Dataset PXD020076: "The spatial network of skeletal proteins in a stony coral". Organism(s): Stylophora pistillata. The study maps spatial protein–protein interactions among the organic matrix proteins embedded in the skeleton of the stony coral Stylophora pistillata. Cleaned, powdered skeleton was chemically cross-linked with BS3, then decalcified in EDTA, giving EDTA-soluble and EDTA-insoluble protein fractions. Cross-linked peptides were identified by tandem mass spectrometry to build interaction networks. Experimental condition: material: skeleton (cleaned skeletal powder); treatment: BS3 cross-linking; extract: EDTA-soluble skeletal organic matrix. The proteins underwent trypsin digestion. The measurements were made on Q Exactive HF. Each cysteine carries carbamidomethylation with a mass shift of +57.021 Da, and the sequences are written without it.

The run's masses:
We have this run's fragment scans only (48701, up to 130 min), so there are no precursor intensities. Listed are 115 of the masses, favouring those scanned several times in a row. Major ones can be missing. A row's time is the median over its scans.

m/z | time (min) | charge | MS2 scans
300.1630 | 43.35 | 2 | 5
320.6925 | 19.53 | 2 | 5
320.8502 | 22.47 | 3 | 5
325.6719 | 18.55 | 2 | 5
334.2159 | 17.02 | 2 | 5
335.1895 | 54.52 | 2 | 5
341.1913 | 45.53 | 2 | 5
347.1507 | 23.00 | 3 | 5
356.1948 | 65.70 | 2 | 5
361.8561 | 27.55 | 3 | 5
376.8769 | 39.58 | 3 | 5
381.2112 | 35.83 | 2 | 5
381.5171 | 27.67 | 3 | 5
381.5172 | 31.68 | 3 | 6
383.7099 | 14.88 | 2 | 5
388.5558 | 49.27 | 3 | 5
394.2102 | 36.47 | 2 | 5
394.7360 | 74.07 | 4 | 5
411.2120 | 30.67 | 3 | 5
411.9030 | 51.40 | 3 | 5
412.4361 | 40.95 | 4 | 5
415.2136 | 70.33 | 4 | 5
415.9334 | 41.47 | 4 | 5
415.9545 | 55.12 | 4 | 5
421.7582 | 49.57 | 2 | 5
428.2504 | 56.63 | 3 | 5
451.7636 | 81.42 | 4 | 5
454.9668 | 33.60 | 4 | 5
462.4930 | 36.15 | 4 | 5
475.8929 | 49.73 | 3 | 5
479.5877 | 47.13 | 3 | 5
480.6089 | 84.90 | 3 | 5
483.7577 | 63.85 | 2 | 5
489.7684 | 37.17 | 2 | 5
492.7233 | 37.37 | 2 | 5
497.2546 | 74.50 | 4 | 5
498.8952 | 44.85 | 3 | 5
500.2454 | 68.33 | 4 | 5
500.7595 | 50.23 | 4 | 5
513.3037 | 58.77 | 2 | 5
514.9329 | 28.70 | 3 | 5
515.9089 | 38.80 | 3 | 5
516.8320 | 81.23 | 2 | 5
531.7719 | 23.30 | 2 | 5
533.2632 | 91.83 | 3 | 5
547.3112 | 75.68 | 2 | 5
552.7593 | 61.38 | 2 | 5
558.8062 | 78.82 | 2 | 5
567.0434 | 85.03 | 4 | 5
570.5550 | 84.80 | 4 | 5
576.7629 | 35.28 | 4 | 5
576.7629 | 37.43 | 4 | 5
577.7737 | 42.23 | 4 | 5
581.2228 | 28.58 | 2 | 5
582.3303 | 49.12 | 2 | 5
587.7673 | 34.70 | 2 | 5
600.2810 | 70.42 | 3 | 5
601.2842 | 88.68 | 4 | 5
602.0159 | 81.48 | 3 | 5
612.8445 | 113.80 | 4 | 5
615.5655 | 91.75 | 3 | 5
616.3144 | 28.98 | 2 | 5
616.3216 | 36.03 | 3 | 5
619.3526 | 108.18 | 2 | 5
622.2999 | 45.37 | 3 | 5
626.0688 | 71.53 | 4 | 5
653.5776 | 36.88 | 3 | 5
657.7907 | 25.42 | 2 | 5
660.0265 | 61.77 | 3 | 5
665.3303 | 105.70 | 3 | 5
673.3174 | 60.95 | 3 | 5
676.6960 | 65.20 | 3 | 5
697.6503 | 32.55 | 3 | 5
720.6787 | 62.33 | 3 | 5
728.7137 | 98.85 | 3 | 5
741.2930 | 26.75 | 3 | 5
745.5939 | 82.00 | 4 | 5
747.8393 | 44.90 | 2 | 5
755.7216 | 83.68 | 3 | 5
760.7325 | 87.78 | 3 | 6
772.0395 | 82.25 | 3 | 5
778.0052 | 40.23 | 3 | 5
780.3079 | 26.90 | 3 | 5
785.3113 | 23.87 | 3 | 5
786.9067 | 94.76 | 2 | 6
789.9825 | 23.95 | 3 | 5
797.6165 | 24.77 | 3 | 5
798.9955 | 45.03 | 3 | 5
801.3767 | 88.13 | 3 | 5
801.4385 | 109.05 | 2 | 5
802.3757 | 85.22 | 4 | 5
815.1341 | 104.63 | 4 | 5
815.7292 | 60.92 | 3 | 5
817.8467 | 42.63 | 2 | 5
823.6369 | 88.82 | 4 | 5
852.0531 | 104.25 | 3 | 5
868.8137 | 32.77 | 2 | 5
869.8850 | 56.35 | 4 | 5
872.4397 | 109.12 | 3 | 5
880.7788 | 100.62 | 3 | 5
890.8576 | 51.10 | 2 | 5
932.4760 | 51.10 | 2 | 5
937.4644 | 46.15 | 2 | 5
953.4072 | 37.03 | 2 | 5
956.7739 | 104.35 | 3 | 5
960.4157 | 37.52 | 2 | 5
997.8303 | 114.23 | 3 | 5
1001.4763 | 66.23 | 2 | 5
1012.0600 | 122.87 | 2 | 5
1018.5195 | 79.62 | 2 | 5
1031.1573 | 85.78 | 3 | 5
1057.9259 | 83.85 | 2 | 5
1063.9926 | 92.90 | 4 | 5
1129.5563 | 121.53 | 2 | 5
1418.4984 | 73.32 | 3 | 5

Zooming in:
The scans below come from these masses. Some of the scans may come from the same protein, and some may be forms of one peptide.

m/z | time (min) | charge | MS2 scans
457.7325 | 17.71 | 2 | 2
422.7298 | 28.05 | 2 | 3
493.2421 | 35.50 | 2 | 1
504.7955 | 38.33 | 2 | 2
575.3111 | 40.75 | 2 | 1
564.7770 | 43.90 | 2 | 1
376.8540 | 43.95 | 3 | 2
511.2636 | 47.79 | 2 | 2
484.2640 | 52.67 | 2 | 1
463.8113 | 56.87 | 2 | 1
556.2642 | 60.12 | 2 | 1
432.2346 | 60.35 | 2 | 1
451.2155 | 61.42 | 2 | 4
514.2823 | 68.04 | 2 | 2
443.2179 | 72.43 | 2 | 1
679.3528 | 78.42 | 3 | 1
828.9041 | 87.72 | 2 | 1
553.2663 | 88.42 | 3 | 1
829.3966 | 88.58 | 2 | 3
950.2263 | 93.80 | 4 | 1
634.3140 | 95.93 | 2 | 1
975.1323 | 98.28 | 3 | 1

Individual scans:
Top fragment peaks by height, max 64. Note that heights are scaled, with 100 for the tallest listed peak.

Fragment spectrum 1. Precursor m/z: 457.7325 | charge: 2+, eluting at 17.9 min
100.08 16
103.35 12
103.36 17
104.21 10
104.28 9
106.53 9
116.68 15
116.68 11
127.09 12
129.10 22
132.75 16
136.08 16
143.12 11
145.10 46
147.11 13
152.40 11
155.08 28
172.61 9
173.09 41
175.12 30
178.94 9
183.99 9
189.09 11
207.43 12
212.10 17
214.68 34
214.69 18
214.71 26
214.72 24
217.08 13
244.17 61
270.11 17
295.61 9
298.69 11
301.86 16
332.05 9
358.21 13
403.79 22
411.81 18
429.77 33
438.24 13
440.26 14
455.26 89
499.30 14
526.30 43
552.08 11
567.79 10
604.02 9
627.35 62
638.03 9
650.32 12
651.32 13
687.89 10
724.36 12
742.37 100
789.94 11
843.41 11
Rank 1: ATDTAPNPK (confidence 99%)
Protein: Protocadherin Fat 4 (FAT4, A0A2B4T2G2)
Fragment annotation:
| m/z | ion |
|---|---|
| 129.10 | y1-H2O |
| 145.10 | a2 |
| 147.11 | y1 |
| 155.08 | b2-H2O |
| 173.09 | b2 |
| 189.09 | TD-CO internal |
| 212.10 | PN internal |
| 217.08 | TD internal |
| 244.17 | y2 |
| 270.11 | b3-H2O |
| 358.21 | y3 |
| 438.24 | y4-NH3 |
| 455.26 | y4 |
| 526.30 | y5 |
| 627.35 | y6 |
| 724.36 | y7-H2O |
| 742.37 | y7 |

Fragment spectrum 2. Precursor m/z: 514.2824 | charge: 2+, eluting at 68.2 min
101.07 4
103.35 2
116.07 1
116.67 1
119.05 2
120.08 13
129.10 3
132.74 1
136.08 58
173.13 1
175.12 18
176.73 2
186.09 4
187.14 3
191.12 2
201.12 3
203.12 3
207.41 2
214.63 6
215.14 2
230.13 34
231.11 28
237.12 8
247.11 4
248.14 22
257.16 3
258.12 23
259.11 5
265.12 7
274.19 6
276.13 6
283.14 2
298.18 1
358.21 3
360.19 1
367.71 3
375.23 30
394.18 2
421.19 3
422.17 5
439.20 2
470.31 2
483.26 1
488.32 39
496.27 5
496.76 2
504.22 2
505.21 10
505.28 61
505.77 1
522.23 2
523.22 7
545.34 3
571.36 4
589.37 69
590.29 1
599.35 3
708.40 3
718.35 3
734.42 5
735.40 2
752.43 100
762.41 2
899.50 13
Rank 1: QFYTLTVR (confidence 99%)
Protein: Protocadherin Fat 4 (FAT4, A0A2B4T2G2)
Fragment annotation:
| m/z | ion |
|---|---|
| 101.07 | a1 |
| 120.08 | F immonium |
| 136.08 | Y immonium |
| 173.13 | TV-CO internal |
| 175.12 | y1 |
| 187.14 | TL-CO internal |
| 201.12 | TV internal |
| 215.14 | TL internal |
| 237.12 | YT-CO internal |
| 247.11 | YT-H2O internal |
| 248.14 | a2 |
| 257.16 | y2-NH3 |
| 258.12 | b2-H2O |
| 259.11 | b2-NH3 |
| 265.12 | YT internal |
| 274.19 | y2 |
| 276.13 | b2 |
| 358.21 | y3-NH3 |
| 367.71 | y6-H2O^2 |
| 375.23 | y3 |
| 421.19 | b3-H2O |
| 422.17 | b3-NH3 |
| 439.20 | b3 |
| 470.31 | y4-H2O |
| 488.32 | y4 |
| 505.28 | p-H2O^2 |
| 505.77 | p-NH3^2 |
| 522.23 | b4-H2O |
| 523.22 | b4-NH3 |
| 571.36 | y5-H2O |
| 589.37 | y5 |
| 734.42 | y6-H2O |
| 735.40 | y6-NH3 |
| 752.43 | y6 |
| 899.50 | y7 |

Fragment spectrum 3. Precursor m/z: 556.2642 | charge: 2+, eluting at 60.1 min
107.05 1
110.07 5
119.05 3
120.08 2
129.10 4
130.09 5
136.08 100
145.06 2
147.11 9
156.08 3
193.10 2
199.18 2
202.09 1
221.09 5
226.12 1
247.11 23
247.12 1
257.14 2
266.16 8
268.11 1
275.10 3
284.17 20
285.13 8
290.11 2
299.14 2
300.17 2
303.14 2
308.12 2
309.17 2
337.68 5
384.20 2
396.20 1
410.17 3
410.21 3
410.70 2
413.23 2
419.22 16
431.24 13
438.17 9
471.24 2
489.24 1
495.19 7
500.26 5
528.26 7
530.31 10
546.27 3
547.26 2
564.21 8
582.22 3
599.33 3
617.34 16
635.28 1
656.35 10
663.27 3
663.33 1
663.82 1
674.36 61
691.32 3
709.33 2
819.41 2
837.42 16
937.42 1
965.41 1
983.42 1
Rank 1: (pyro)-QYYGSVFHK (confidence 99%)
Protein: Protocadherin Fat 4 (FAT4, A0A2B4T2G2)
Fragment annotation:
| m/z | ion |
|---|---|
| 110.07 | H immonium |
| 120.08 | F immonium |
| 129.10 | y1-H2O |
| 130.09 | y1-NH3 |
| 136.08 | Y immonium |
| 145.06 | GS internal |
| 147.11 | y1 |
| 193.10 | YG-CO internal |
| 221.09 | YG internal |
| 247.11 | a2 |
| 257.14 | FH-CO internal |
| 266.16 | y2-H2O |
| 275.10 | b2 |
| 284.17 | y2 |
| 285.13 | FH internal |
| 290.11 | YGS-H2O internal |
| 300.17 | y5-H2O^2 |
| 308.12 | YGS internal |
| 309.17 | y5^2 |
| 337.68 | y6^2 |
| 384.20 | VFH internal |
| 410.17 | a3 |
| 410.21 | y7-H2O^2 |
| 410.70 | y7-NH3^2 |
| 413.23 | y3-H2O |
| 419.22 | y7^2 |
| 431.24 | y3 |
| 438.17 | b3 |
| 471.24 | SVFH internal |
| 495.19 | b4 |
| 530.31 | y4 |
| 547.26 | p-H2O^2 |
| 564.21 | b5-H2O |
| 582.22 | b5 |
| 599.33 | y5-H2O |
| 617.34 | y5 |
| 656.35 | y6-H2O |
| 663.27 | b6-H2O |
| 674.36 | y6 |
| 819.41 | y7-H2O |
| 837.42 | y7 |
| 937.42 | a8 |
| 965.41 | b8 |

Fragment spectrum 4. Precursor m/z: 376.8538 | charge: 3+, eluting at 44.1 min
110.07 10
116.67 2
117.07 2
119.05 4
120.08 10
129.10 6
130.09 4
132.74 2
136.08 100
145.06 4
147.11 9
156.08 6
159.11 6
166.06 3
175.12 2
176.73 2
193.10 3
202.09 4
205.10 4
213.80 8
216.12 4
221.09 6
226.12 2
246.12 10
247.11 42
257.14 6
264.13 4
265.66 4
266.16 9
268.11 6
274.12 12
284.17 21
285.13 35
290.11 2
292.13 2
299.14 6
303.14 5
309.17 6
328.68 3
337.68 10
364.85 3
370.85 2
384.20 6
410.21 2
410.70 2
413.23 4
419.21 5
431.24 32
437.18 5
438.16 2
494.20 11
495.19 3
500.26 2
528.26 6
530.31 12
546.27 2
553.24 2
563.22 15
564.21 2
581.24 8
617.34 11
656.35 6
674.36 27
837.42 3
Against scan 3, this peptide measures about 17.03 Da heavier. Recurring here: scan 3's y3, y4, y5, y5^2, y6, y6^2, y7 and y7^2. Moved by the same mass: that scan's b2 to 292.13.
Rank 1: QYYGSVFHK (confidence 99%)
Protein: Protocadherin Fat 4 (FAT4, A0A2B4T2G2)
Fragment annotation:
| m/z | ion |
|---|---|
| 110.07 | H immonium |
| 117.07 | GS-CO internal |
| 120.08 | F immonium |
| 129.10 | y1-H2O |
| 130.09 | y1-NH3 |
| 136.08 | Y immonium |
| 145.06 | GS internal |
| 147.11 | y1 |
| 193.10 | YG-CO internal |
| 216.12 | y3^2 |
| 221.09 | YG internal |
| 257.14 | FH-CO internal |
| 264.13 | a2 |
| 265.66 | y4^2 |
| 266.16 | y2-H2O |
| 274.12 | b2-H2O |
| 284.17 | y2 |
| 285.13 | FH internal |
| 292.13 | b2 |
| 309.17 | y5^2 |
| 328.68 | y6-H2O^2 |
| 337.68 | y6^2 |
| 370.85 | p-H2O^3 |
| 384.20 | VFH internal |
| 410.21 | y7-H2O^2 |
| 410.70 | y7-NH3^2 |
| 413.23 | y3-H2O |
| 419.21 | y7^2 |
| 431.24 | y3 |
| 437.18 | b3-H2O |
| 438.16 | b3-NH3 |
| 494.20 | b4-H2O |
| 495.19 | b4-NH3 |
| 530.31 | y4 |
| 581.24 | b5-H2O |
| 617.34 | y5 |
| 656.35 | y6-H2O |
| 674.36 | y6 |
| 837.42 | y7 |

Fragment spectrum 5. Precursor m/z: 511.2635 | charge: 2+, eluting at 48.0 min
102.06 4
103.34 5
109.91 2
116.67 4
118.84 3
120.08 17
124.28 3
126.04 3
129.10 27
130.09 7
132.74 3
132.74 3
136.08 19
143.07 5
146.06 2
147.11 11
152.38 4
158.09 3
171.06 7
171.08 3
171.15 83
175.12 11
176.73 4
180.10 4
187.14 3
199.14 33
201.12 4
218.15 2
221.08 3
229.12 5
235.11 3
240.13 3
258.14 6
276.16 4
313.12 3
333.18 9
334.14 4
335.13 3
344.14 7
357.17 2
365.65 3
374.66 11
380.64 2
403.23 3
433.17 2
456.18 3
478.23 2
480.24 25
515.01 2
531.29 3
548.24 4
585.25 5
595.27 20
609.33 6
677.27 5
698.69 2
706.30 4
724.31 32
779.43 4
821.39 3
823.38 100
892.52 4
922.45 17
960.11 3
Rank 1: VVVEDFGEK (confidence 99%)
Protein: Protocadherin Fat 4 (FAT4, A0A2B4T2G2)
Fragment annotation:
| m/z | ion |
|---|---|
| 102.06 | E immonium |
| 120.08 | F immonium |
| 129.10 | y1-H2O |
| 130.09 | y1-NH3 |
| 147.11 | y1 |
| 171.15 | a2 |
| 199.14 | b2 |
| 201.12 | VE-CO internal |
| 229.12 | VE internal |
| 258.14 | y2-H2O |
| 276.16 | y2 |
| 333.18 | y3 |
| 334.14 | FGE internal |
| 344.14 | VED internal |
| 480.24 | y4 |
| 595.27 | y5 |
| 706.30 | y6-H2O |
| 724.31 | y6 |
| 823.38 | y7 |
| 922.45 | y8 |

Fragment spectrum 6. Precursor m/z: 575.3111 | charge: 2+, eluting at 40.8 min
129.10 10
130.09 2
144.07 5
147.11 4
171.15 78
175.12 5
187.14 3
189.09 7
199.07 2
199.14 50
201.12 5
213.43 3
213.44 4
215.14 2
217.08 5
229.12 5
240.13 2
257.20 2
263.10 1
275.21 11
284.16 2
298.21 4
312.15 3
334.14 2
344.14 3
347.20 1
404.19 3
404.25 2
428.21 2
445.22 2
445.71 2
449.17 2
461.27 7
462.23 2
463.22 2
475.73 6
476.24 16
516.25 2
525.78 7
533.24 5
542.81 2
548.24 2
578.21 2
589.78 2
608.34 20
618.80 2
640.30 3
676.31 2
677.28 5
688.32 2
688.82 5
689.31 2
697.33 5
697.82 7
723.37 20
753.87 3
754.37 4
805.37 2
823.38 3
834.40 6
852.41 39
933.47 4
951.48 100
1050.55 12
Against scan 5, the neutral mass is about 128.10 Da heavier. The peaks in common include that scan's b2 and y1. Shifted by that mass: scan 5's y2 to 404.25 (y3 here), y3 to 461.27 (y4 here), y4 to 608.34 (y5 here), y5 to 723.37 (y6 here), y6 to 852.41 (y7 here).
Rank 1: VVVEDFGEKK (confidence 99%)
Protein: Protocadherin Fat 4 (FAT4, A0A2B4T2G2)
Fragment annotation:
| m/z | ion |
|---|---|
| 129.10 | y1-H2O |
| 130.09 | y1-NH3 |
| 147.11 | y1 |
| 171.15 | a2 |
| 199.14 | b2 |
| 201.12 | VE-CO internal |
| 229.12 | VE internal |
| 257.20 | y2-H2O |
| 263.10 | DF internal |
| 275.21 | y2 |
| 298.21 | b3 |
| 334.14 | FGE internal |
| 344.14 | VED internal |
| 404.25 | y3 |
| 449.17 | EDFG internal |
| 461.27 | y4 |
| 462.23 | FGEK internal |
| 476.24 | y8^2 |
| 525.78 | y9^2 |
| 608.34 | y5 |
| 723.37 | y6 |
| 834.40 | y7-H2O |
| 852.41 | y7 |
| 933.47 | y8-H2O |
| 951.48 | y8 |
| 1050.55 | y9 |

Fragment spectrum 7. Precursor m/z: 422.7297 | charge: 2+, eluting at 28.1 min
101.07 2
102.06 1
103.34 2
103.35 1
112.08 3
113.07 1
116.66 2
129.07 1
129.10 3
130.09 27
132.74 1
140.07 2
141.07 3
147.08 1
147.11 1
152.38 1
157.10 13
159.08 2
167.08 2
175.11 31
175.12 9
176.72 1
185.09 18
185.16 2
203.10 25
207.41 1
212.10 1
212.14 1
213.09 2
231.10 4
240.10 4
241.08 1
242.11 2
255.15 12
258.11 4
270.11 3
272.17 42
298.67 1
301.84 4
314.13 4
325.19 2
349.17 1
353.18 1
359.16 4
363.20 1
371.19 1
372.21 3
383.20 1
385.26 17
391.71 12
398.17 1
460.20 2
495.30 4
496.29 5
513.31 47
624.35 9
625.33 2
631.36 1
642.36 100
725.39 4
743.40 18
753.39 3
Rank 1: TTEQIPR (confidence 99%)
Protein: Protocadherin Fat 4 (FAT4, A0A2B4T2G2)
Fragment annotation:
| m/z | ion |
|---|---|
| 101.07 | Q immonium |
| 102.06 | E immonium |
| 175.11 | a2 |
| 175.12 | y1 |
| 185.09 | b2-H2O |
| 203.10 | b2 |
| 213.09 | TE-H2O internal |
| 231.10 | TE internal |
| 240.10 | EQ-H2O internal |
| 255.15 | y2-NH3 |
| 258.11 | EQ internal |
| 272.17 | y2 |
| 314.13 | b3-H2O |
| 353.18 | EQI-H2O internal |
| 359.16 | TEQ internal |
| 363.20 | y6-H2O^2 |
| 371.19 | EQI internal |
| 372.21 | y6^2 |
| 385.26 | y3 |
| 460.20 | b4 |
| 495.30 | y4-H2O |
| 496.29 | y4-NH3 |
| 513.31 | y4 |
| 624.35 | y5-H2O |
| 625.33 | y5-NH3 |
| 642.36 | y5 |
| 725.39 | y6-H2O |
| 743.40 | y6 |

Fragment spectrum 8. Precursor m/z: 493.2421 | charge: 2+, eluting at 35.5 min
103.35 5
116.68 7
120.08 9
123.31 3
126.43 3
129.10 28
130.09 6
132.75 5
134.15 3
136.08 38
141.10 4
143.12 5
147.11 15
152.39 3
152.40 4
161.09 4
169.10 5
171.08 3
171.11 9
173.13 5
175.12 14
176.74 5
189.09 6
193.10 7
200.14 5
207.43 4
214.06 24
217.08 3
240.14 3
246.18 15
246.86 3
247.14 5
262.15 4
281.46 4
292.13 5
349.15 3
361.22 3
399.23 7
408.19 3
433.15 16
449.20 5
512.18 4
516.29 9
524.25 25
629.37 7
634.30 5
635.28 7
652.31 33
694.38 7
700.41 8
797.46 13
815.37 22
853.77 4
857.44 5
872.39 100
Rank 1: IGYQM(diox)VSR (confidence 90%)
Protein: Protocadherin Fat 4 (FAT4, A0A2B4T2G2)
Fragment annotation:
| m/z | ion |
|---|---|
| 136.08 | Y immonium |
| 143.12 | a2 |
| 171.11 | b2 |
| 175.12 | y1 |
| 262.15 | y2 |
| 292.13 | YQ internal |
| 349.15 | GYQ internal |
| 361.22 | y3 |
| 408.19 | y6^2 |
| 512.18 | GYQM(diox) internal |
| 524.25 | y4 |
| 634.30 | y5-H2O |
| 635.28 | y5-NH3 |
| 652.31 | y5 |
| 815.37 | y6 |
| 872.39 | y7 |

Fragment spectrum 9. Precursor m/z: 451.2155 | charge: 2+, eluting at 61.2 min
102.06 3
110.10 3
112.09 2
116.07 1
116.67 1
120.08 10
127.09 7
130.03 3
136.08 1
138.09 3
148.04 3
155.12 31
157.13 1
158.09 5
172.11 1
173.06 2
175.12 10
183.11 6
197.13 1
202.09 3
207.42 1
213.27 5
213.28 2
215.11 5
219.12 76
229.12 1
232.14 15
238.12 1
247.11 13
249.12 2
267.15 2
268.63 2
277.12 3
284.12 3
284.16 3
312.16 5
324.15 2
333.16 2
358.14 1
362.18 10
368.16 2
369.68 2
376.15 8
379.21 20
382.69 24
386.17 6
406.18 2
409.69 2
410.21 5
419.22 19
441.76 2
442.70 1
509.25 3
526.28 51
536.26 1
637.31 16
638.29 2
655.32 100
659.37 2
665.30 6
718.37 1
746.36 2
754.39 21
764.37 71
Rank 1: M(ox)VEFFGR (confidence 99%)
Protein: Protocadherin Fat 4 (FAT4, A0A2B4T2G2)
Fragment annotation:
| m/z | ion |
|---|---|
| 102.06 | E immonium |
| 112.09 | R-NH3 immonium |
| 120.08 | F immonium |
| 158.09 | y1-NH3 |
| 175.12 | y1 |
| 183.11 | b2-CH4SO |
| 215.11 | y2-NH3 |
| 219.12 | a2 |
| 229.12 | VE internal |
| 232.14 | y2 |
| 247.11 | b2 |
| 249.12 | EF-CO internal |
| 277.12 | EF internal |
| 312.16 | b3-CH4SO |
| 358.14 | b3-H2O |
| 362.18 | y3-NH3 |
| 376.15 | b3 |
| 379.21 | y3 |
| 419.22 | p-CH4SO^2 |
| 442.70 | p-NH3^2 |
| 509.25 | y4-NH3 |
| 526.28 | y4 |
| 637.31 | y5-H2O |
| 638.29 | y5-NH3 |
| 655.32 | y5 |
| 754.39 | y6 |

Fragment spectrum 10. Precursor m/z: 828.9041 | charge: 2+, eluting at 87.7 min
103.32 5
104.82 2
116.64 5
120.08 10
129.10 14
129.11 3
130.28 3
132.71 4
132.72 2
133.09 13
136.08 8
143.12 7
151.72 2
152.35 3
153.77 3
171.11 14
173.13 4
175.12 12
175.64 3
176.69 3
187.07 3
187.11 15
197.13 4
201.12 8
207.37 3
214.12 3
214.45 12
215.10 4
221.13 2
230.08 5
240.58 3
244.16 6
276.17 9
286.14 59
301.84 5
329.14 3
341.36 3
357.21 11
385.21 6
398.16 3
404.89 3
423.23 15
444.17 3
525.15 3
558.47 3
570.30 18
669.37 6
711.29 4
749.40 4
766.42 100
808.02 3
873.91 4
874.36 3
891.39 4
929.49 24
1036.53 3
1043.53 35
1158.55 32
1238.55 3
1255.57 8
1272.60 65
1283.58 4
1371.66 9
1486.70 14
Rank 1: VADVNDNYPVFFTR (confidence 99%)
Protein: Protocadherin Fat 4 (FAT4, A0A2B4T2G2)
Fragment annotation:
| m/z | ion |
|---|---|
| 120.08 | F immonium |
| 136.08 | Y immonium |
| 143.12 | a2 |
| 171.11 | b2 |
| 175.12 | y1 |
| 187.07 | AD internal |
| 187.11 | DV-CO internal |
| 197.13 | PV internal |
| 214.12 | VN internal |
| 215.10 | DV internal |
| 230.08 | ND internal |
| 276.17 | y2 |
| 286.14 | b3 |
| 329.14 | DVN internal |
| 357.21 | a4 |
| 385.21 | b4 |
| 423.23 | y3 |
| 444.17 | DVND internal |
| 570.30 | y4 |
| 669.37 | y5 |
| 711.29 | b7-NH3 |
| 749.40 | y6-NH3 |
| 766.42 | y6 |
| 874.36 | b8-NH3 |
| 891.39 | b8 |
| 929.49 | y7 |
| 1043.53 | y8 |
| 1158.55 | y9 |
| 1255.57 | y10-NH3 |
| 1272.60 | y10 |
| 1371.66 | y11 |
| 1486.70 | y12 |

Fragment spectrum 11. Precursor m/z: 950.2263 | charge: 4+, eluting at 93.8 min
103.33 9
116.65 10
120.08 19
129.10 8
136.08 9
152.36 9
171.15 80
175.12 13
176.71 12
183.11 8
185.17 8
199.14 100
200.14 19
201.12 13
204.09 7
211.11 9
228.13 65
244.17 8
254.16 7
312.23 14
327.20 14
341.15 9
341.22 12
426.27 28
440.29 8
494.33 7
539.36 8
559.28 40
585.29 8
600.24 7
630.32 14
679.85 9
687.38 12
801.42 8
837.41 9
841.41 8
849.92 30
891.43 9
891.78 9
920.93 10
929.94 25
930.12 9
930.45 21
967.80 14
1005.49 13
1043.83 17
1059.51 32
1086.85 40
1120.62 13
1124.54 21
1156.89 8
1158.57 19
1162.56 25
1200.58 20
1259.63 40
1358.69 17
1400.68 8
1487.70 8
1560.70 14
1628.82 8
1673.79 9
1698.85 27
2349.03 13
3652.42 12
Rank 1: VVINIEDINDNRPVFTVCPNEVTVEENKPTGER at M+1 (confidence 98%)
Protein: Protocadherin Fat 4 (FAT4, A0A2B4T2G2)
Fragment annotation:
| m/z | ion |
|---|---|
| 120.08 | F immonium |
| 171.15 | a2 |
| 175.12 | y1 |
| 183.11 | TV-H2O internal |
| 199.14 | b2 |
| 200.14 | IN-CO internal |
| 201.12 | TV internal |
| 228.13 | IN internal |
| 254.16 | RP internal |
| 312.23 | b3 |
| 327.20 | VIN internal |
| 341.15 | PNE internal |
| 341.22 | INI internal |
| 426.27 | b4 |
| 440.29 | VINI internal |
| 539.36 | b5 |
| 559.28 | y5 |
| 630.32 | y11^2 |
| 679.85 | y12^2 |
| 687.38 | y6 |
| 801.42 | y7 |
| 841.41 | y15-NH3^2 |
| 849.92 | y15^2 |
| 891.43 | y23^3 |
| 920.93 | y16-H2O^2 |
| 929.94 | y16^2 |
| 967.80 | y25^3 |
| 1005.49 | y26^3 |
| 1043.83 | y27^3 |
| 1059.51 | y9 |
| 1086.85 | y28^3 |
| 1124.54 | y29^3 |
| 1158.57 | y10 |
| 1162.56 | y30^3 |
| 1259.63 | y11 |
| 1358.69 | y12 |
| 1698.85 | y15 |

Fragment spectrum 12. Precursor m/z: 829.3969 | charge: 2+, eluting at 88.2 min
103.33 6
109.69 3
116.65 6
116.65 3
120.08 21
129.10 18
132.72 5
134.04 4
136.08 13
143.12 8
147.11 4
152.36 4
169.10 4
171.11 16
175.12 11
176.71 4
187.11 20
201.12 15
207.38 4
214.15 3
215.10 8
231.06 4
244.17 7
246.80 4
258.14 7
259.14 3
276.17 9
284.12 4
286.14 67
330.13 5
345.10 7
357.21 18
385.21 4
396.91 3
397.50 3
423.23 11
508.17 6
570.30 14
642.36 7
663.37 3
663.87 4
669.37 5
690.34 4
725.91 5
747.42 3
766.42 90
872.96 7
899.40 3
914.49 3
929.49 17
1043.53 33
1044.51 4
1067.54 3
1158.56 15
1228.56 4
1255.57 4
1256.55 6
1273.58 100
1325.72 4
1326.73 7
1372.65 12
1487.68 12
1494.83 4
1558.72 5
Compared with scan 10, this peptide measures about 0.99 Da heavier. Shared peaks include that scan's y2, y3, y4, y5, y6, y7, y8 and y9. Shifted by that mass: that scan's y10 to 1273.58, y11 to 1372.65, y12 to 1487.68.
Rank 1: VADVN(deam)DNYPVFFTR (confidence 99%)
Protein: Protocadherin Fat 4 (FAT4, A0A2B4T2G2)
Fragment annotation:
| m/z | ion |
|---|---|
| 120.08 | F immonium |
| 136.08 | Y immonium |
| 143.12 | a2 |
| 171.11 | b2 |
| 175.12 | y1 |
| 187.11 | DV-CO internal |
| 215.10 | DV internal |
| 231.06 | N(deam)D internal |
| 258.14 | a3 |
| 259.14 | y2-NH3 |
| 276.17 | y2 |
| 286.14 | b3 |
| 330.13 | DVN(deam) internal |
| 345.10 | N(deam)DN internal |
| 357.21 | a4 |
| 385.21 | b4 |
| 423.23 | y3 |
| 508.17 | N(deam)DNY internal |
| 570.30 | y4 |
| 669.37 | y5 |
| 766.42 | y6 |
| 929.49 | y7 |
| 1043.53 | y8 |
| 1158.56 | y9 |
| 1255.57 | y10-H2O |
| 1256.55 | y10-NH3 |
| 1273.58 | y10 |
| 1372.65 | y11 |
| 1487.68 | y12 |
| 1558.72 | y13 |

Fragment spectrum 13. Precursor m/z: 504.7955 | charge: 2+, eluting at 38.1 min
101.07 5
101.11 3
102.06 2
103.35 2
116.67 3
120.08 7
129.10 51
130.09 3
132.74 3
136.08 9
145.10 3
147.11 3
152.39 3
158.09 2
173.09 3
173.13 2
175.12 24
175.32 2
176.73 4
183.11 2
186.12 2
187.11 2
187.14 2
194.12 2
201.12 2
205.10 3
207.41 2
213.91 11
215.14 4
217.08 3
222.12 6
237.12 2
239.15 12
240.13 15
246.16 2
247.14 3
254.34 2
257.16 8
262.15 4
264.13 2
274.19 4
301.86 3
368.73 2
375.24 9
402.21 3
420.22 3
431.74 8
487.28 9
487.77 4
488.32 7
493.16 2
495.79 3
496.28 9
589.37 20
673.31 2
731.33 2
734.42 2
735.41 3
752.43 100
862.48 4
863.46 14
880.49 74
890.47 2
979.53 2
Rank 1: KQYTLTVR (confidence 99%)
Protein: Protocadherin Fat 4 (FAT4, A0A2B4T2G2)
Fragment annotation:
| m/z | ion |
|---|---|
| 101.07 | Q immonium |
| 101.11 | a1 |
| 136.08 | Y immonium |
| 158.09 | y1-NH3 |
| 173.13 | TV-CO internal |
| 175.12 | y1 |
| 183.11 | TV-H2O internal |
| 187.14 | TL-CO internal |
| 201.12 | TV internal |
| 215.14 | TL internal |
| 239.15 | b2-H2O |
| 240.13 | b2-NH3 |
| 257.16 | b2 |
| 274.19 | y2 |
| 375.24 | y3 |
| 402.21 | b3-H2O |
| 420.22 | b3 |
| 431.74 | y7-H2O^2 |
| 488.32 | y4 |
| 495.79 | p-H2O^2 |
| 496.28 | p-NH3^2 |
| 589.37 | y5 |
| 734.42 | y6-H2O |
| 735.41 | b6 |
| 752.43 | y6 |
| 862.48 | y7-H2O |
| 863.46 | y7-NH3 |
| 880.49 | y7 |

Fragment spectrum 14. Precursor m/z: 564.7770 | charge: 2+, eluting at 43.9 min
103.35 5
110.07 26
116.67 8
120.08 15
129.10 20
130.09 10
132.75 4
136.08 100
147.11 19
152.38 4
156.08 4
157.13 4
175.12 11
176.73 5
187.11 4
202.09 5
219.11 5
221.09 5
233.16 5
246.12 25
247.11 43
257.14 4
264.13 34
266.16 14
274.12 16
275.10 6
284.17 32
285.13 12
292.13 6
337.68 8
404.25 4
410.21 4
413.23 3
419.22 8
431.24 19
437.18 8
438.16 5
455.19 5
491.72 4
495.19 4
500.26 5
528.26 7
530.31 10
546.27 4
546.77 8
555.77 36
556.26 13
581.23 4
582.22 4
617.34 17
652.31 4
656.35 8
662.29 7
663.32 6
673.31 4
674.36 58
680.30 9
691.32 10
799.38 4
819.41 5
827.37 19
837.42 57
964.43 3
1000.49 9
The same neutral mass as scan 4, at another charge and at about the same time. Shared peaks include scan 4's y2, y3, y4, y5, y6, y6^2, y7 and y7^2.
Rank 1: QYYGSVFHK (confidence 99%)
Protein: Protocadherin Fat 4 (FAT4, A0A2B4T2G2)
Fragment annotation:
| m/z | ion |
|---|---|
| 110.07 | H immonium |
| 120.08 | F immonium |
| 129.10 | y1-H2O |
| 130.09 | y1-NH3 |
| 136.08 | Y immonium |
| 147.11 | y1 |
| 187.11 | SV internal |
| 221.09 | YG internal |
| 257.14 | FH-CO internal |
| 264.13 | a2 |
| 266.16 | y2-H2O |
| 274.12 | b2-H2O |
| 275.10 | b2-NH3 |
| 284.17 | y2 |
| 285.13 | FH internal |
| 292.13 | b2 |
| 337.68 | y6^2 |
| 410.21 | y7-H2O^2 |
| 413.23 | y3-H2O |
| 419.22 | y7^2 |
| 431.24 | y3 |
| 437.18 | b3-H2O |
| 438.16 | b3-NH3 |
| 455.19 | b3 |
| 491.72 | b8^2 |
| 495.19 | b4-NH3 |
| 530.31 | y4 |
| 555.77 | p-H2O^2 |
| 556.26 | p-NH3^2 |
| 581.23 | b5-H2O |
| 582.22 | b5-NH3 |
| 617.34 | y5 |
| 656.35 | y6-H2O |
| 674.36 | y6 |
| 680.30 | b6-H2O |
| 819.41 | y7-H2O |
| 827.37 | b7-H2O |
| 837.42 | y7 |
| 964.43 | b8-H2O |
| 1000.49 | y8 |

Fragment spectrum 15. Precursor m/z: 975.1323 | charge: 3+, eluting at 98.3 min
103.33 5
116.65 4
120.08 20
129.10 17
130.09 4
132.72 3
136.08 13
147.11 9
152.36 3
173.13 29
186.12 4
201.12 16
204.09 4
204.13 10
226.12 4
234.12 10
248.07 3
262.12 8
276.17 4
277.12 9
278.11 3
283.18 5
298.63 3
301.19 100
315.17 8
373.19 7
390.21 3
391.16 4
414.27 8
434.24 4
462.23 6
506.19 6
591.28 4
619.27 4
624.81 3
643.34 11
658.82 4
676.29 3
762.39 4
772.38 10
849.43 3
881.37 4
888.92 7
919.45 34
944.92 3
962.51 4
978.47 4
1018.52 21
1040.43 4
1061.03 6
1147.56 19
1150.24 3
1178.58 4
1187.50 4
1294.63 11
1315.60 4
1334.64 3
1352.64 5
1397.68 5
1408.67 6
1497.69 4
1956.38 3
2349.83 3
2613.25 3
Rank 1: TVNFKPQFSESSYNFEVFENDLPGK (confidence 99%)
Protein: Protocadherin Fat 4 (FAT4, A0A2B4T2G2)
Fragment annotation:
| m/z | ion |
|---|---|
| 120.08 | F immonium |
| 129.10 | y1-H2O |
| 130.09 | y1-NH3 |
| 136.08 | Y immonium |
| 147.11 | y1 |
| 173.13 | a2 |
| 186.12 | y2-H2O |
| 201.12 | b2 |
| 204.13 | y2 |
| 226.12 | PQ internal |
| 234.12 | NF-CO internal |
| 262.12 | NF internal |
| 276.17 | FK internal |
| 277.12 | FE internal |
| 278.11 | YN internal |
| 283.18 | y3-H2O |
| 301.19 | y3 |
| 315.17 | b3 |
| 373.19 | PQF internal |
| 390.21 | NFK internal |
| 391.16 | NFE internal |
| 414.27 | y4 |
| 434.24 | a4 |
| 462.23 | b4 |
| 506.19 | FEND internal |
| 643.34 | y6 |
| 676.29 | PQFSES internal |
| 772.38 | y7 |
| 888.92 | b15^2 |
| 919.45 | y8 |
| 944.92 | b16-NH3^2 |
| 962.51 | b8 |
| 1018.52 | y9 |
| 1147.56 | y10 |
| 1178.58 | b10 |
| 1294.63 | y11 |
| 1334.64 | b12-H2O |
| 1352.64 | b12 |
| 1408.67 | y12 |

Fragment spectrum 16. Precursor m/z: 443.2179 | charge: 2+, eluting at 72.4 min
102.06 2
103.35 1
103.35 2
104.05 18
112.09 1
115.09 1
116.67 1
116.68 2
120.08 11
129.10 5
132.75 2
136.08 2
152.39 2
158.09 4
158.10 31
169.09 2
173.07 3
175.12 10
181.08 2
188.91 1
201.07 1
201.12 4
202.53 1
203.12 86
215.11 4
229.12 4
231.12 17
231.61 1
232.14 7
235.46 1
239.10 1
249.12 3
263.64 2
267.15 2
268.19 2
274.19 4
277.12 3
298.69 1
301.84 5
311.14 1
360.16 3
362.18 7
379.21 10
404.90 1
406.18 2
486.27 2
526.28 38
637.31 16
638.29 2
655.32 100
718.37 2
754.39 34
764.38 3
Compared with scan 9, the neutral mass is about 16.00 Da lighter. Shared peaks include scan 9's y1, y2, y3, y4, y5 and y6. Shifted by that mass: that scan's b2 to 231.12, b3 to 360.16.
Rank 1: MVEFFGR (confidence 99%)
Protein: Protocadherin Fat 4 (FAT4, A0A2B4T2G2)
Fragment annotation:
| m/z | ion |
|---|---|
| 102.06 | E immonium |
| 104.05 | M immonium |
| 112.09 | R-NH3 immonium |
| 120.08 | F immonium |
| 158.09 | y1-NH3 |
| 175.12 | y1 |
| 201.12 | VE-CO internal |
| 203.12 | a2 |
| 215.11 | y2-NH3 |
| 229.12 | VE internal |
| 231.12 | b2 |
| 232.14 | y2 |
| 249.12 | EF-CO internal |
| 263.64 | y4^2 |
| 277.12 | EF internal |
| 360.16 | b3 |
| 362.18 | y3-NH3 |
| 379.21 | y3 |
| 526.28 | y4 |
| 637.31 | y5-H2O |
| 638.29 | y5-NH3 |
| 655.32 | y5 |
| 754.39 | y6 |

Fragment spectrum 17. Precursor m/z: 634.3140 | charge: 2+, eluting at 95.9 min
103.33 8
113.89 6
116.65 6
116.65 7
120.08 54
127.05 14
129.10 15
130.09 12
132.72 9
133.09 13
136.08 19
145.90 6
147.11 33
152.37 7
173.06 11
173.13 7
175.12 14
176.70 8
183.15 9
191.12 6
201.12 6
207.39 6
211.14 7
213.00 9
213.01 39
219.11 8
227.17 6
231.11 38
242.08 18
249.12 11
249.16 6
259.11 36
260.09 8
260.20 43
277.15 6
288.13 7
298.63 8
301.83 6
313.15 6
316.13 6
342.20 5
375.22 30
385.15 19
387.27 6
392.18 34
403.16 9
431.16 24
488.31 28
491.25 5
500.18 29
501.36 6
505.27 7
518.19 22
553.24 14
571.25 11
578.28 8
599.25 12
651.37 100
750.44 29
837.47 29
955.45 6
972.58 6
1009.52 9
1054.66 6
Rank 1: (pyro)-QFGDSVYLDIK (confidence 99%)
Protein: Protocadherin Fat 4 (FAT4, A0A2B4T2G2)
Fragment annotation:
| m/z | ion |
|---|---|
| 120.08 | F immonium |
| 129.10 | y1-H2O |
| 130.09 | y1-NH3 |
| 136.08 | Y immonium |
| 147.11 | y1 |
| 173.06 | GD internal |
| 231.11 | a2 |
| 242.08 | GDS-H2O internal |
| 249.16 | YL-CO internal |
| 259.11 | b2 |
| 260.09 | GDS internal |
| 260.20 | y2 |
| 277.15 | YL internal |
| 288.13 | a3 |
| 316.13 | b3 |
| 342.20 | LDI internal |
| 375.22 | y3 |
| 392.18 | YLD internal |
| 403.16 | a4 |
| 431.16 | b4 |
| 488.31 | y4 |
| 491.25 | VYLD internal |
| 500.18 | b5-H2O |
| 505.27 | y9^2 |
| 518.19 | b5 |
| 599.25 | b6-H2O |
| 651.37 | y5 |
| 750.44 | y6 |
| 837.47 | y7 |
| 1009.52 | y9 |

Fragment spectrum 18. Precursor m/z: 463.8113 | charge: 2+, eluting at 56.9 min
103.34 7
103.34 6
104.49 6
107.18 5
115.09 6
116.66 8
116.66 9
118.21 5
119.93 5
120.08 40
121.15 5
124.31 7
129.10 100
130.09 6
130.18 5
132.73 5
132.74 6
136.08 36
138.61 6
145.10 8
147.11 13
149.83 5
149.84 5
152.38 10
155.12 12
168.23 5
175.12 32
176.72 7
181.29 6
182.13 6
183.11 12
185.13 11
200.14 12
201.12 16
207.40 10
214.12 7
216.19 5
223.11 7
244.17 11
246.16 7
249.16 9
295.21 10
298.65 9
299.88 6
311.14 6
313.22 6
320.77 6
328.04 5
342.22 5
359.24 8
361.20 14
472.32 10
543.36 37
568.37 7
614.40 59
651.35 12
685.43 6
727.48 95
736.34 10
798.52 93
Rank 1: KALAAILAR (confidence 99%)
Protein: Protocadherin Fat 4 (FAT4, A0A2B4T2G2)
Fragment annotation:
| m/z | ion |
|---|---|
| 175.12 | y1 |
| 182.13 | b2-H2O |
| 183.11 | b2-NH3 |
| 185.13 | AL internal |
| 200.14 | b2 |
| 246.16 | y2 |
| 295.21 | b3-H2O |
| 313.22 | b3 |
| 342.22 | y3-NH3 |
| 359.24 | y3 |
| 472.32 | y4 |
| 543.36 | y5 |
| 614.40 | y6 |
| 727.48 | y7 |
| 798.52 | y8 |

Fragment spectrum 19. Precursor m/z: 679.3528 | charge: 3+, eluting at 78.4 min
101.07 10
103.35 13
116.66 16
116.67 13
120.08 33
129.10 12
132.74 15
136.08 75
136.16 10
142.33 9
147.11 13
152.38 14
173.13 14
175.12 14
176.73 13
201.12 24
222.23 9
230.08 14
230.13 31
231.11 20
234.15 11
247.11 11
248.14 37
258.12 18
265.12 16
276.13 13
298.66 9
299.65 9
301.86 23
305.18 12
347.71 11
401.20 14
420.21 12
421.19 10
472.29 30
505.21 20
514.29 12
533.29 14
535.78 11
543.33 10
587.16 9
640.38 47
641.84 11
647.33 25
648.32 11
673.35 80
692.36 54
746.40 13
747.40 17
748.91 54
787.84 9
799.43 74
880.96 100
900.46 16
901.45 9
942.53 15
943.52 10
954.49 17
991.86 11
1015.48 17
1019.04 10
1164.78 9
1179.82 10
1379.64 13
Rank 1: QFYTLTVREQ(deam)EPAPLSR (confidence 95%)
Protein: Protocadherin Fat 4 (FAT4, A0A2B4T2G2)
Fragment annotation:
| m/z | ion |
|---|---|
| 101.07 | a1 |
| 120.08 | F immonium |
| 136.08 | Y immonium |
| 173.13 | TV-CO internal |
| 175.12 | y1 |
| 201.12 | TV internal |
| 247.11 | YT-H2O internal |
| 248.14 | a2 |
| 258.12 | b2-H2O |
| 265.12 | YT internal |
| 276.13 | b2 |
| 421.19 | b3-H2O |
| 472.29 | y4 |
| 533.29 | y14^3 |
| 640.38 | y6 |
| 641.84 | y11^2 |
| 673.35 | p-H2O^3 |
| 692.36 | y12^2 |
| 748.91 | y13^2 |
| 799.43 | y14^2 |
| 880.96 | y15^2 |
| 954.49 | y16^2 |
| 1379.64 | b11-NH3 |

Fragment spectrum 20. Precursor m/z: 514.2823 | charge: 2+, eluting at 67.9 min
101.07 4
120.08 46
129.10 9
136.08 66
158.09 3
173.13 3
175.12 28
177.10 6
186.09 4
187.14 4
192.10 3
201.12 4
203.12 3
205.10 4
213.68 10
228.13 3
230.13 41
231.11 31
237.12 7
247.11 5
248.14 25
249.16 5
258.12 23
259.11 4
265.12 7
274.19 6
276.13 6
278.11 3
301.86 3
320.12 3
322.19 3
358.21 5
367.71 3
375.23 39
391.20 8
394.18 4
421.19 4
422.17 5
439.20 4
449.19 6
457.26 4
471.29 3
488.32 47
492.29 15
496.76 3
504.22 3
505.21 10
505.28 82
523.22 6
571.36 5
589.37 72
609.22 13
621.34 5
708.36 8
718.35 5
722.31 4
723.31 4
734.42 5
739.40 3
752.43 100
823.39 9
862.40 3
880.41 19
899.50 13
The same precursor as scan 2 and at about the same time. The peaks in common include scan 2's b3, y1, y2, y3, y4, y5, y6 and y7.
Rank 1: QFYTLTVR (confidence 99%)
Protein: Protocadherin Fat 4 (FAT4, A0A2B4T2G2)
Fragment annotation:
| m/z | ion |
|---|---|
| 101.07 | a1 |
| 120.08 | F immonium |
| 136.08 | Y immonium |
| 158.09 | y1-NH3 |
| 173.13 | TV-CO internal |
| 175.12 | y1 |
| 201.12 | TV internal |
| 237.12 | YT-CO internal |
| 247.11 | YT-H2O internal |
| 248.14 | a2 |
| 258.12 | b2-H2O |
| 259.11 | b2-NH3 |
| 265.12 | YT internal |
| 274.19 | y2 |
| 276.13 | b2 |
| 358.21 | y3-NH3 |
| 367.71 | y6-H2O^2 |
| 375.23 | y3 |
| 421.19 | b3-H2O |
| 422.17 | b3-NH3 |
| 439.20 | b3 |
| 471.29 | y4-NH3 |
| 488.32 | y4 |
| 505.28 | p-H2O^2 |
| 523.22 | b4-NH3 |
| 571.36 | y5-H2O |
| 589.37 | y5 |
| 734.42 | y6-H2O |
| 752.43 | y6 |
| 899.50 | y7 |

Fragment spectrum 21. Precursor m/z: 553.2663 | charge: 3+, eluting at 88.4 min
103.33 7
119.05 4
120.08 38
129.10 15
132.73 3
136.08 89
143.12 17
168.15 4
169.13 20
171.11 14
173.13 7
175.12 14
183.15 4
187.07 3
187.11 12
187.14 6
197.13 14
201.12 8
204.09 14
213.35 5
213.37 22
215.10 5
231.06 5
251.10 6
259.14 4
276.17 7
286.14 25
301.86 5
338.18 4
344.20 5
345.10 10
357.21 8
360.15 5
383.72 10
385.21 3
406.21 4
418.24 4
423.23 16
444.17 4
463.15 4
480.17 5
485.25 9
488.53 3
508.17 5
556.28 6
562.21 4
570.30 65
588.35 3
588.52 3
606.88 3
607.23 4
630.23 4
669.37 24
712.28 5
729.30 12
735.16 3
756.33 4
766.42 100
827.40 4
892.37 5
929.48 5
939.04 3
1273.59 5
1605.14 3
The same neutral mass as scan 12, at another charge and at about the same time. Recurring here: that scan's y1, y2, y3, y4, y5, y6, y7 and y10.
Rank 1: VADVN(deam)DNYPVFFTR (confidence 75%) or VADVNDN(deam)YPVFFTR (confidence 20%)
Localization is not certain.
Protein: Protocadherin Fat 4 (FAT4, A0A2B4T2G2)
Fragment annotation, assuming the first:
| m/z | ion |
|---|---|
| 120.08 | F immonium |
| 136.08 | Y immonium |
| 143.12 | a2 |
| 169.13 | PV-CO internal |
| 171.11 | b2 |
| 175.12 | y1 |
| 187.07 | AD internal |
| 187.11 | DV-CO internal |
| 197.13 | PV internal |
| 215.10 | DV internal |
| 231.06 | N(deam)D internal |
| 259.14 | y2-NH3 |
| 276.17 | y2 |
| 286.14 | b3 |
| 344.20 | PVF internal |
| 345.10 | N(deam)DN internal |
| 357.21 | a4 |
| 383.72 | y6^2 |
| 385.21 | b4 |
| 406.21 | y3-NH3 |
| 423.23 | y3 |
| 444.17 | VN(deam)DN internal |
| 508.17 | N(deam)DNY internal |
| 570.30 | y4 |
| 669.37 | y5 |
| 712.28 | b7-NH3 |
| 729.30 | b7 |
| 766.42 | y6 |
| 892.37 | b8 |
| 929.48 | y7 |
| 1273.59 | y10 |

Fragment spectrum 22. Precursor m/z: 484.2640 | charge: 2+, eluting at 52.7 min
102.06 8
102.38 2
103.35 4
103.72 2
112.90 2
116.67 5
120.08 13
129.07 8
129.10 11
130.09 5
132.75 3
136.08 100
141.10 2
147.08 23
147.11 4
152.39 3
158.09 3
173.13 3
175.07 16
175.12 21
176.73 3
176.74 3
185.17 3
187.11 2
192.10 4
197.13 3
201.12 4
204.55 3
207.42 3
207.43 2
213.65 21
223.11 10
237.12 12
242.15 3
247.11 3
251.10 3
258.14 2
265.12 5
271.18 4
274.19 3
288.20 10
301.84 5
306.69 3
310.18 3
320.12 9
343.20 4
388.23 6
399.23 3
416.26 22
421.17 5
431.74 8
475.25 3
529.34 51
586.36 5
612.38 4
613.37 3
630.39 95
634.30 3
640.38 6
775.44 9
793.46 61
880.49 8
Rank 1: SSYTLQIR (confidence 99%)
Protein: Protocadherin Fat 4 (FAT4, A0A2B4T2G2)
Fragment annotation:
| m/z | ion |
|---|---|
| 136.08 | Y immonium |
| 147.08 | a2 |
| 158.09 | y1-NH3 |
| 175.07 | b2 |
| 175.12 | y1 |
| 223.11 | SY-CO internal |
| 237.12 | YT-CO internal |
| 242.15 | LQ internal |
| 247.11 | YT-H2O internal |
| 251.10 | SY internal |
| 265.12 | YT internal |
| 271.18 | y2-NH3 |
| 288.20 | y2 |
| 306.69 | y5-H2O^2 |
| 320.12 | b3-H2O |
| 343.20 | TLQ internal |
| 388.23 | y6-H2O^2 |
| 399.23 | y3-NH3 |
| 416.26 | y3 |
| 421.17 | b4-H2O |
| 431.74 | y7-H2O^2 |
| 475.25 | p-H2O^2 |
| 529.34 | y4 |
| 612.38 | y5-H2O |
| 613.37 | y5-NH3 |
| 630.39 | y5 |
| 775.44 | y6-H2O |
| 793.46 | y6 |
| 880.49 | y7 |

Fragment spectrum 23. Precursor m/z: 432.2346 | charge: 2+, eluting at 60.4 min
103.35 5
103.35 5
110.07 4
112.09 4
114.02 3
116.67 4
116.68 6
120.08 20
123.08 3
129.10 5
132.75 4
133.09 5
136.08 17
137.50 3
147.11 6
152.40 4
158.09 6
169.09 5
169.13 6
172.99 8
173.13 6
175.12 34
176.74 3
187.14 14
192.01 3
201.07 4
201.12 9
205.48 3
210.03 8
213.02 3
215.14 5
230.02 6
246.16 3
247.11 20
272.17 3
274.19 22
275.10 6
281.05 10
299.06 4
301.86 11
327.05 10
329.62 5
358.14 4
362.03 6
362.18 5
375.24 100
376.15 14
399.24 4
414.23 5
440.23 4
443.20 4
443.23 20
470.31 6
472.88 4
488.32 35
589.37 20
Compared with scan 13, this peptide measures about 145.12 Da lighter. Recurring here: scan 13's y1, y2, y3, y4 and y5. Shifted by that mass: scan 13's b3 to 275.10 (b2 here).
Rank 1: (pyro)-QYTLTVR (confidence 99%)
Protein: Protocadherin Fat 4 (FAT4, A0A2B4T2G2)
Fragment annotation:
| m/z | ion |
|---|---|
| 112.09 | R-NH3 immonium |
| 136.08 | Y immonium |
| 158.09 | y1-NH3 |
| 173.13 | TV-CO internal |
| 175.12 | y1 |
| 187.14 | TL-CO internal |
| 201.12 | TV internal |
| 215.14 | TL internal |
| 247.11 | a2 |
| 274.19 | y2 |
| 275.10 | b2 |
| 358.14 | b3-H2O |
| 375.24 | y3 |
| 376.15 | b3 |
| 470.31 | y4-H2O |
| 488.32 | y4 |
| 589.37 | y5 |

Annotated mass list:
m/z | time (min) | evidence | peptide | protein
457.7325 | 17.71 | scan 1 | ATDTAPNPK | FAT4
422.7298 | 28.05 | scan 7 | TTEQIPR | FAT4
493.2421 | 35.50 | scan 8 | IGYQM(diox)VSR | FAT4
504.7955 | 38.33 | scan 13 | KQYTLTVR | FAT4
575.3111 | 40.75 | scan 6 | VVVEDFGEKK | FAT4
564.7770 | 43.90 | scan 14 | QYYGSVFHK | FAT4
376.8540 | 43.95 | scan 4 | QYYGSVFHK | FAT4
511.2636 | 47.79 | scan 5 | VVVEDFGEK | FAT4
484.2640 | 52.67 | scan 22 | SSYTLQIR | FAT4
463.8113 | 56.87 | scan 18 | KALAAILAR | FAT4
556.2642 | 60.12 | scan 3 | (pyro)-QYYGSVFHK | FAT4
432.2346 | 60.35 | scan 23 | (pyro)-QYTLTVR | FAT4
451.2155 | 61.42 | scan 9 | M(ox)VEFFGR | FAT4
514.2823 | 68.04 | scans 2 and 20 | QFYTLTVR | FAT4
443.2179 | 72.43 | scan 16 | MVEFFGR | FAT4
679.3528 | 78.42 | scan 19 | QFYTLTVREQ(deam)EPAPLSR | FAT4
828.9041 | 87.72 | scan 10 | VADVNDNYPVFFTR | FAT4
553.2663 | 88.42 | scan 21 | VADVN(deam)DNYPVFFTR (site uncertain) | FAT4
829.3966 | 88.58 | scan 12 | VADVN(deam)DNYPVFFTR | FAT4
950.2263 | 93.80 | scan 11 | VVINIEDINDNRPVFTVCPNEVTVEENKPTGER at M+1 | FAT4
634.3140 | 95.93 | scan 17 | (pyro)-QFGDSVYLDIK | FAT4
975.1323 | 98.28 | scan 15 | TVNFKPQFSESSYNFEVFENDLPGK | FAT4

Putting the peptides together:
- Scans 1, 2, 3, 4, 5, 6, 7, 8, 9, 10, 11, 12, 13, 14, 15, 16, 17, 18, 19, 20, 21, 22 and 23: 17 peptides of Protocadherin Fat 4 (FAT4, A0A2B4T2G2). These scans cover residues 1771-1787, 1809-1815, 1842-1849, 1888-1923, 1979-1985, 2084-2093, 2131-2139, 2178-2194, 2200-2232, 2313-2335 and 2498-2505 of its 4500 residues.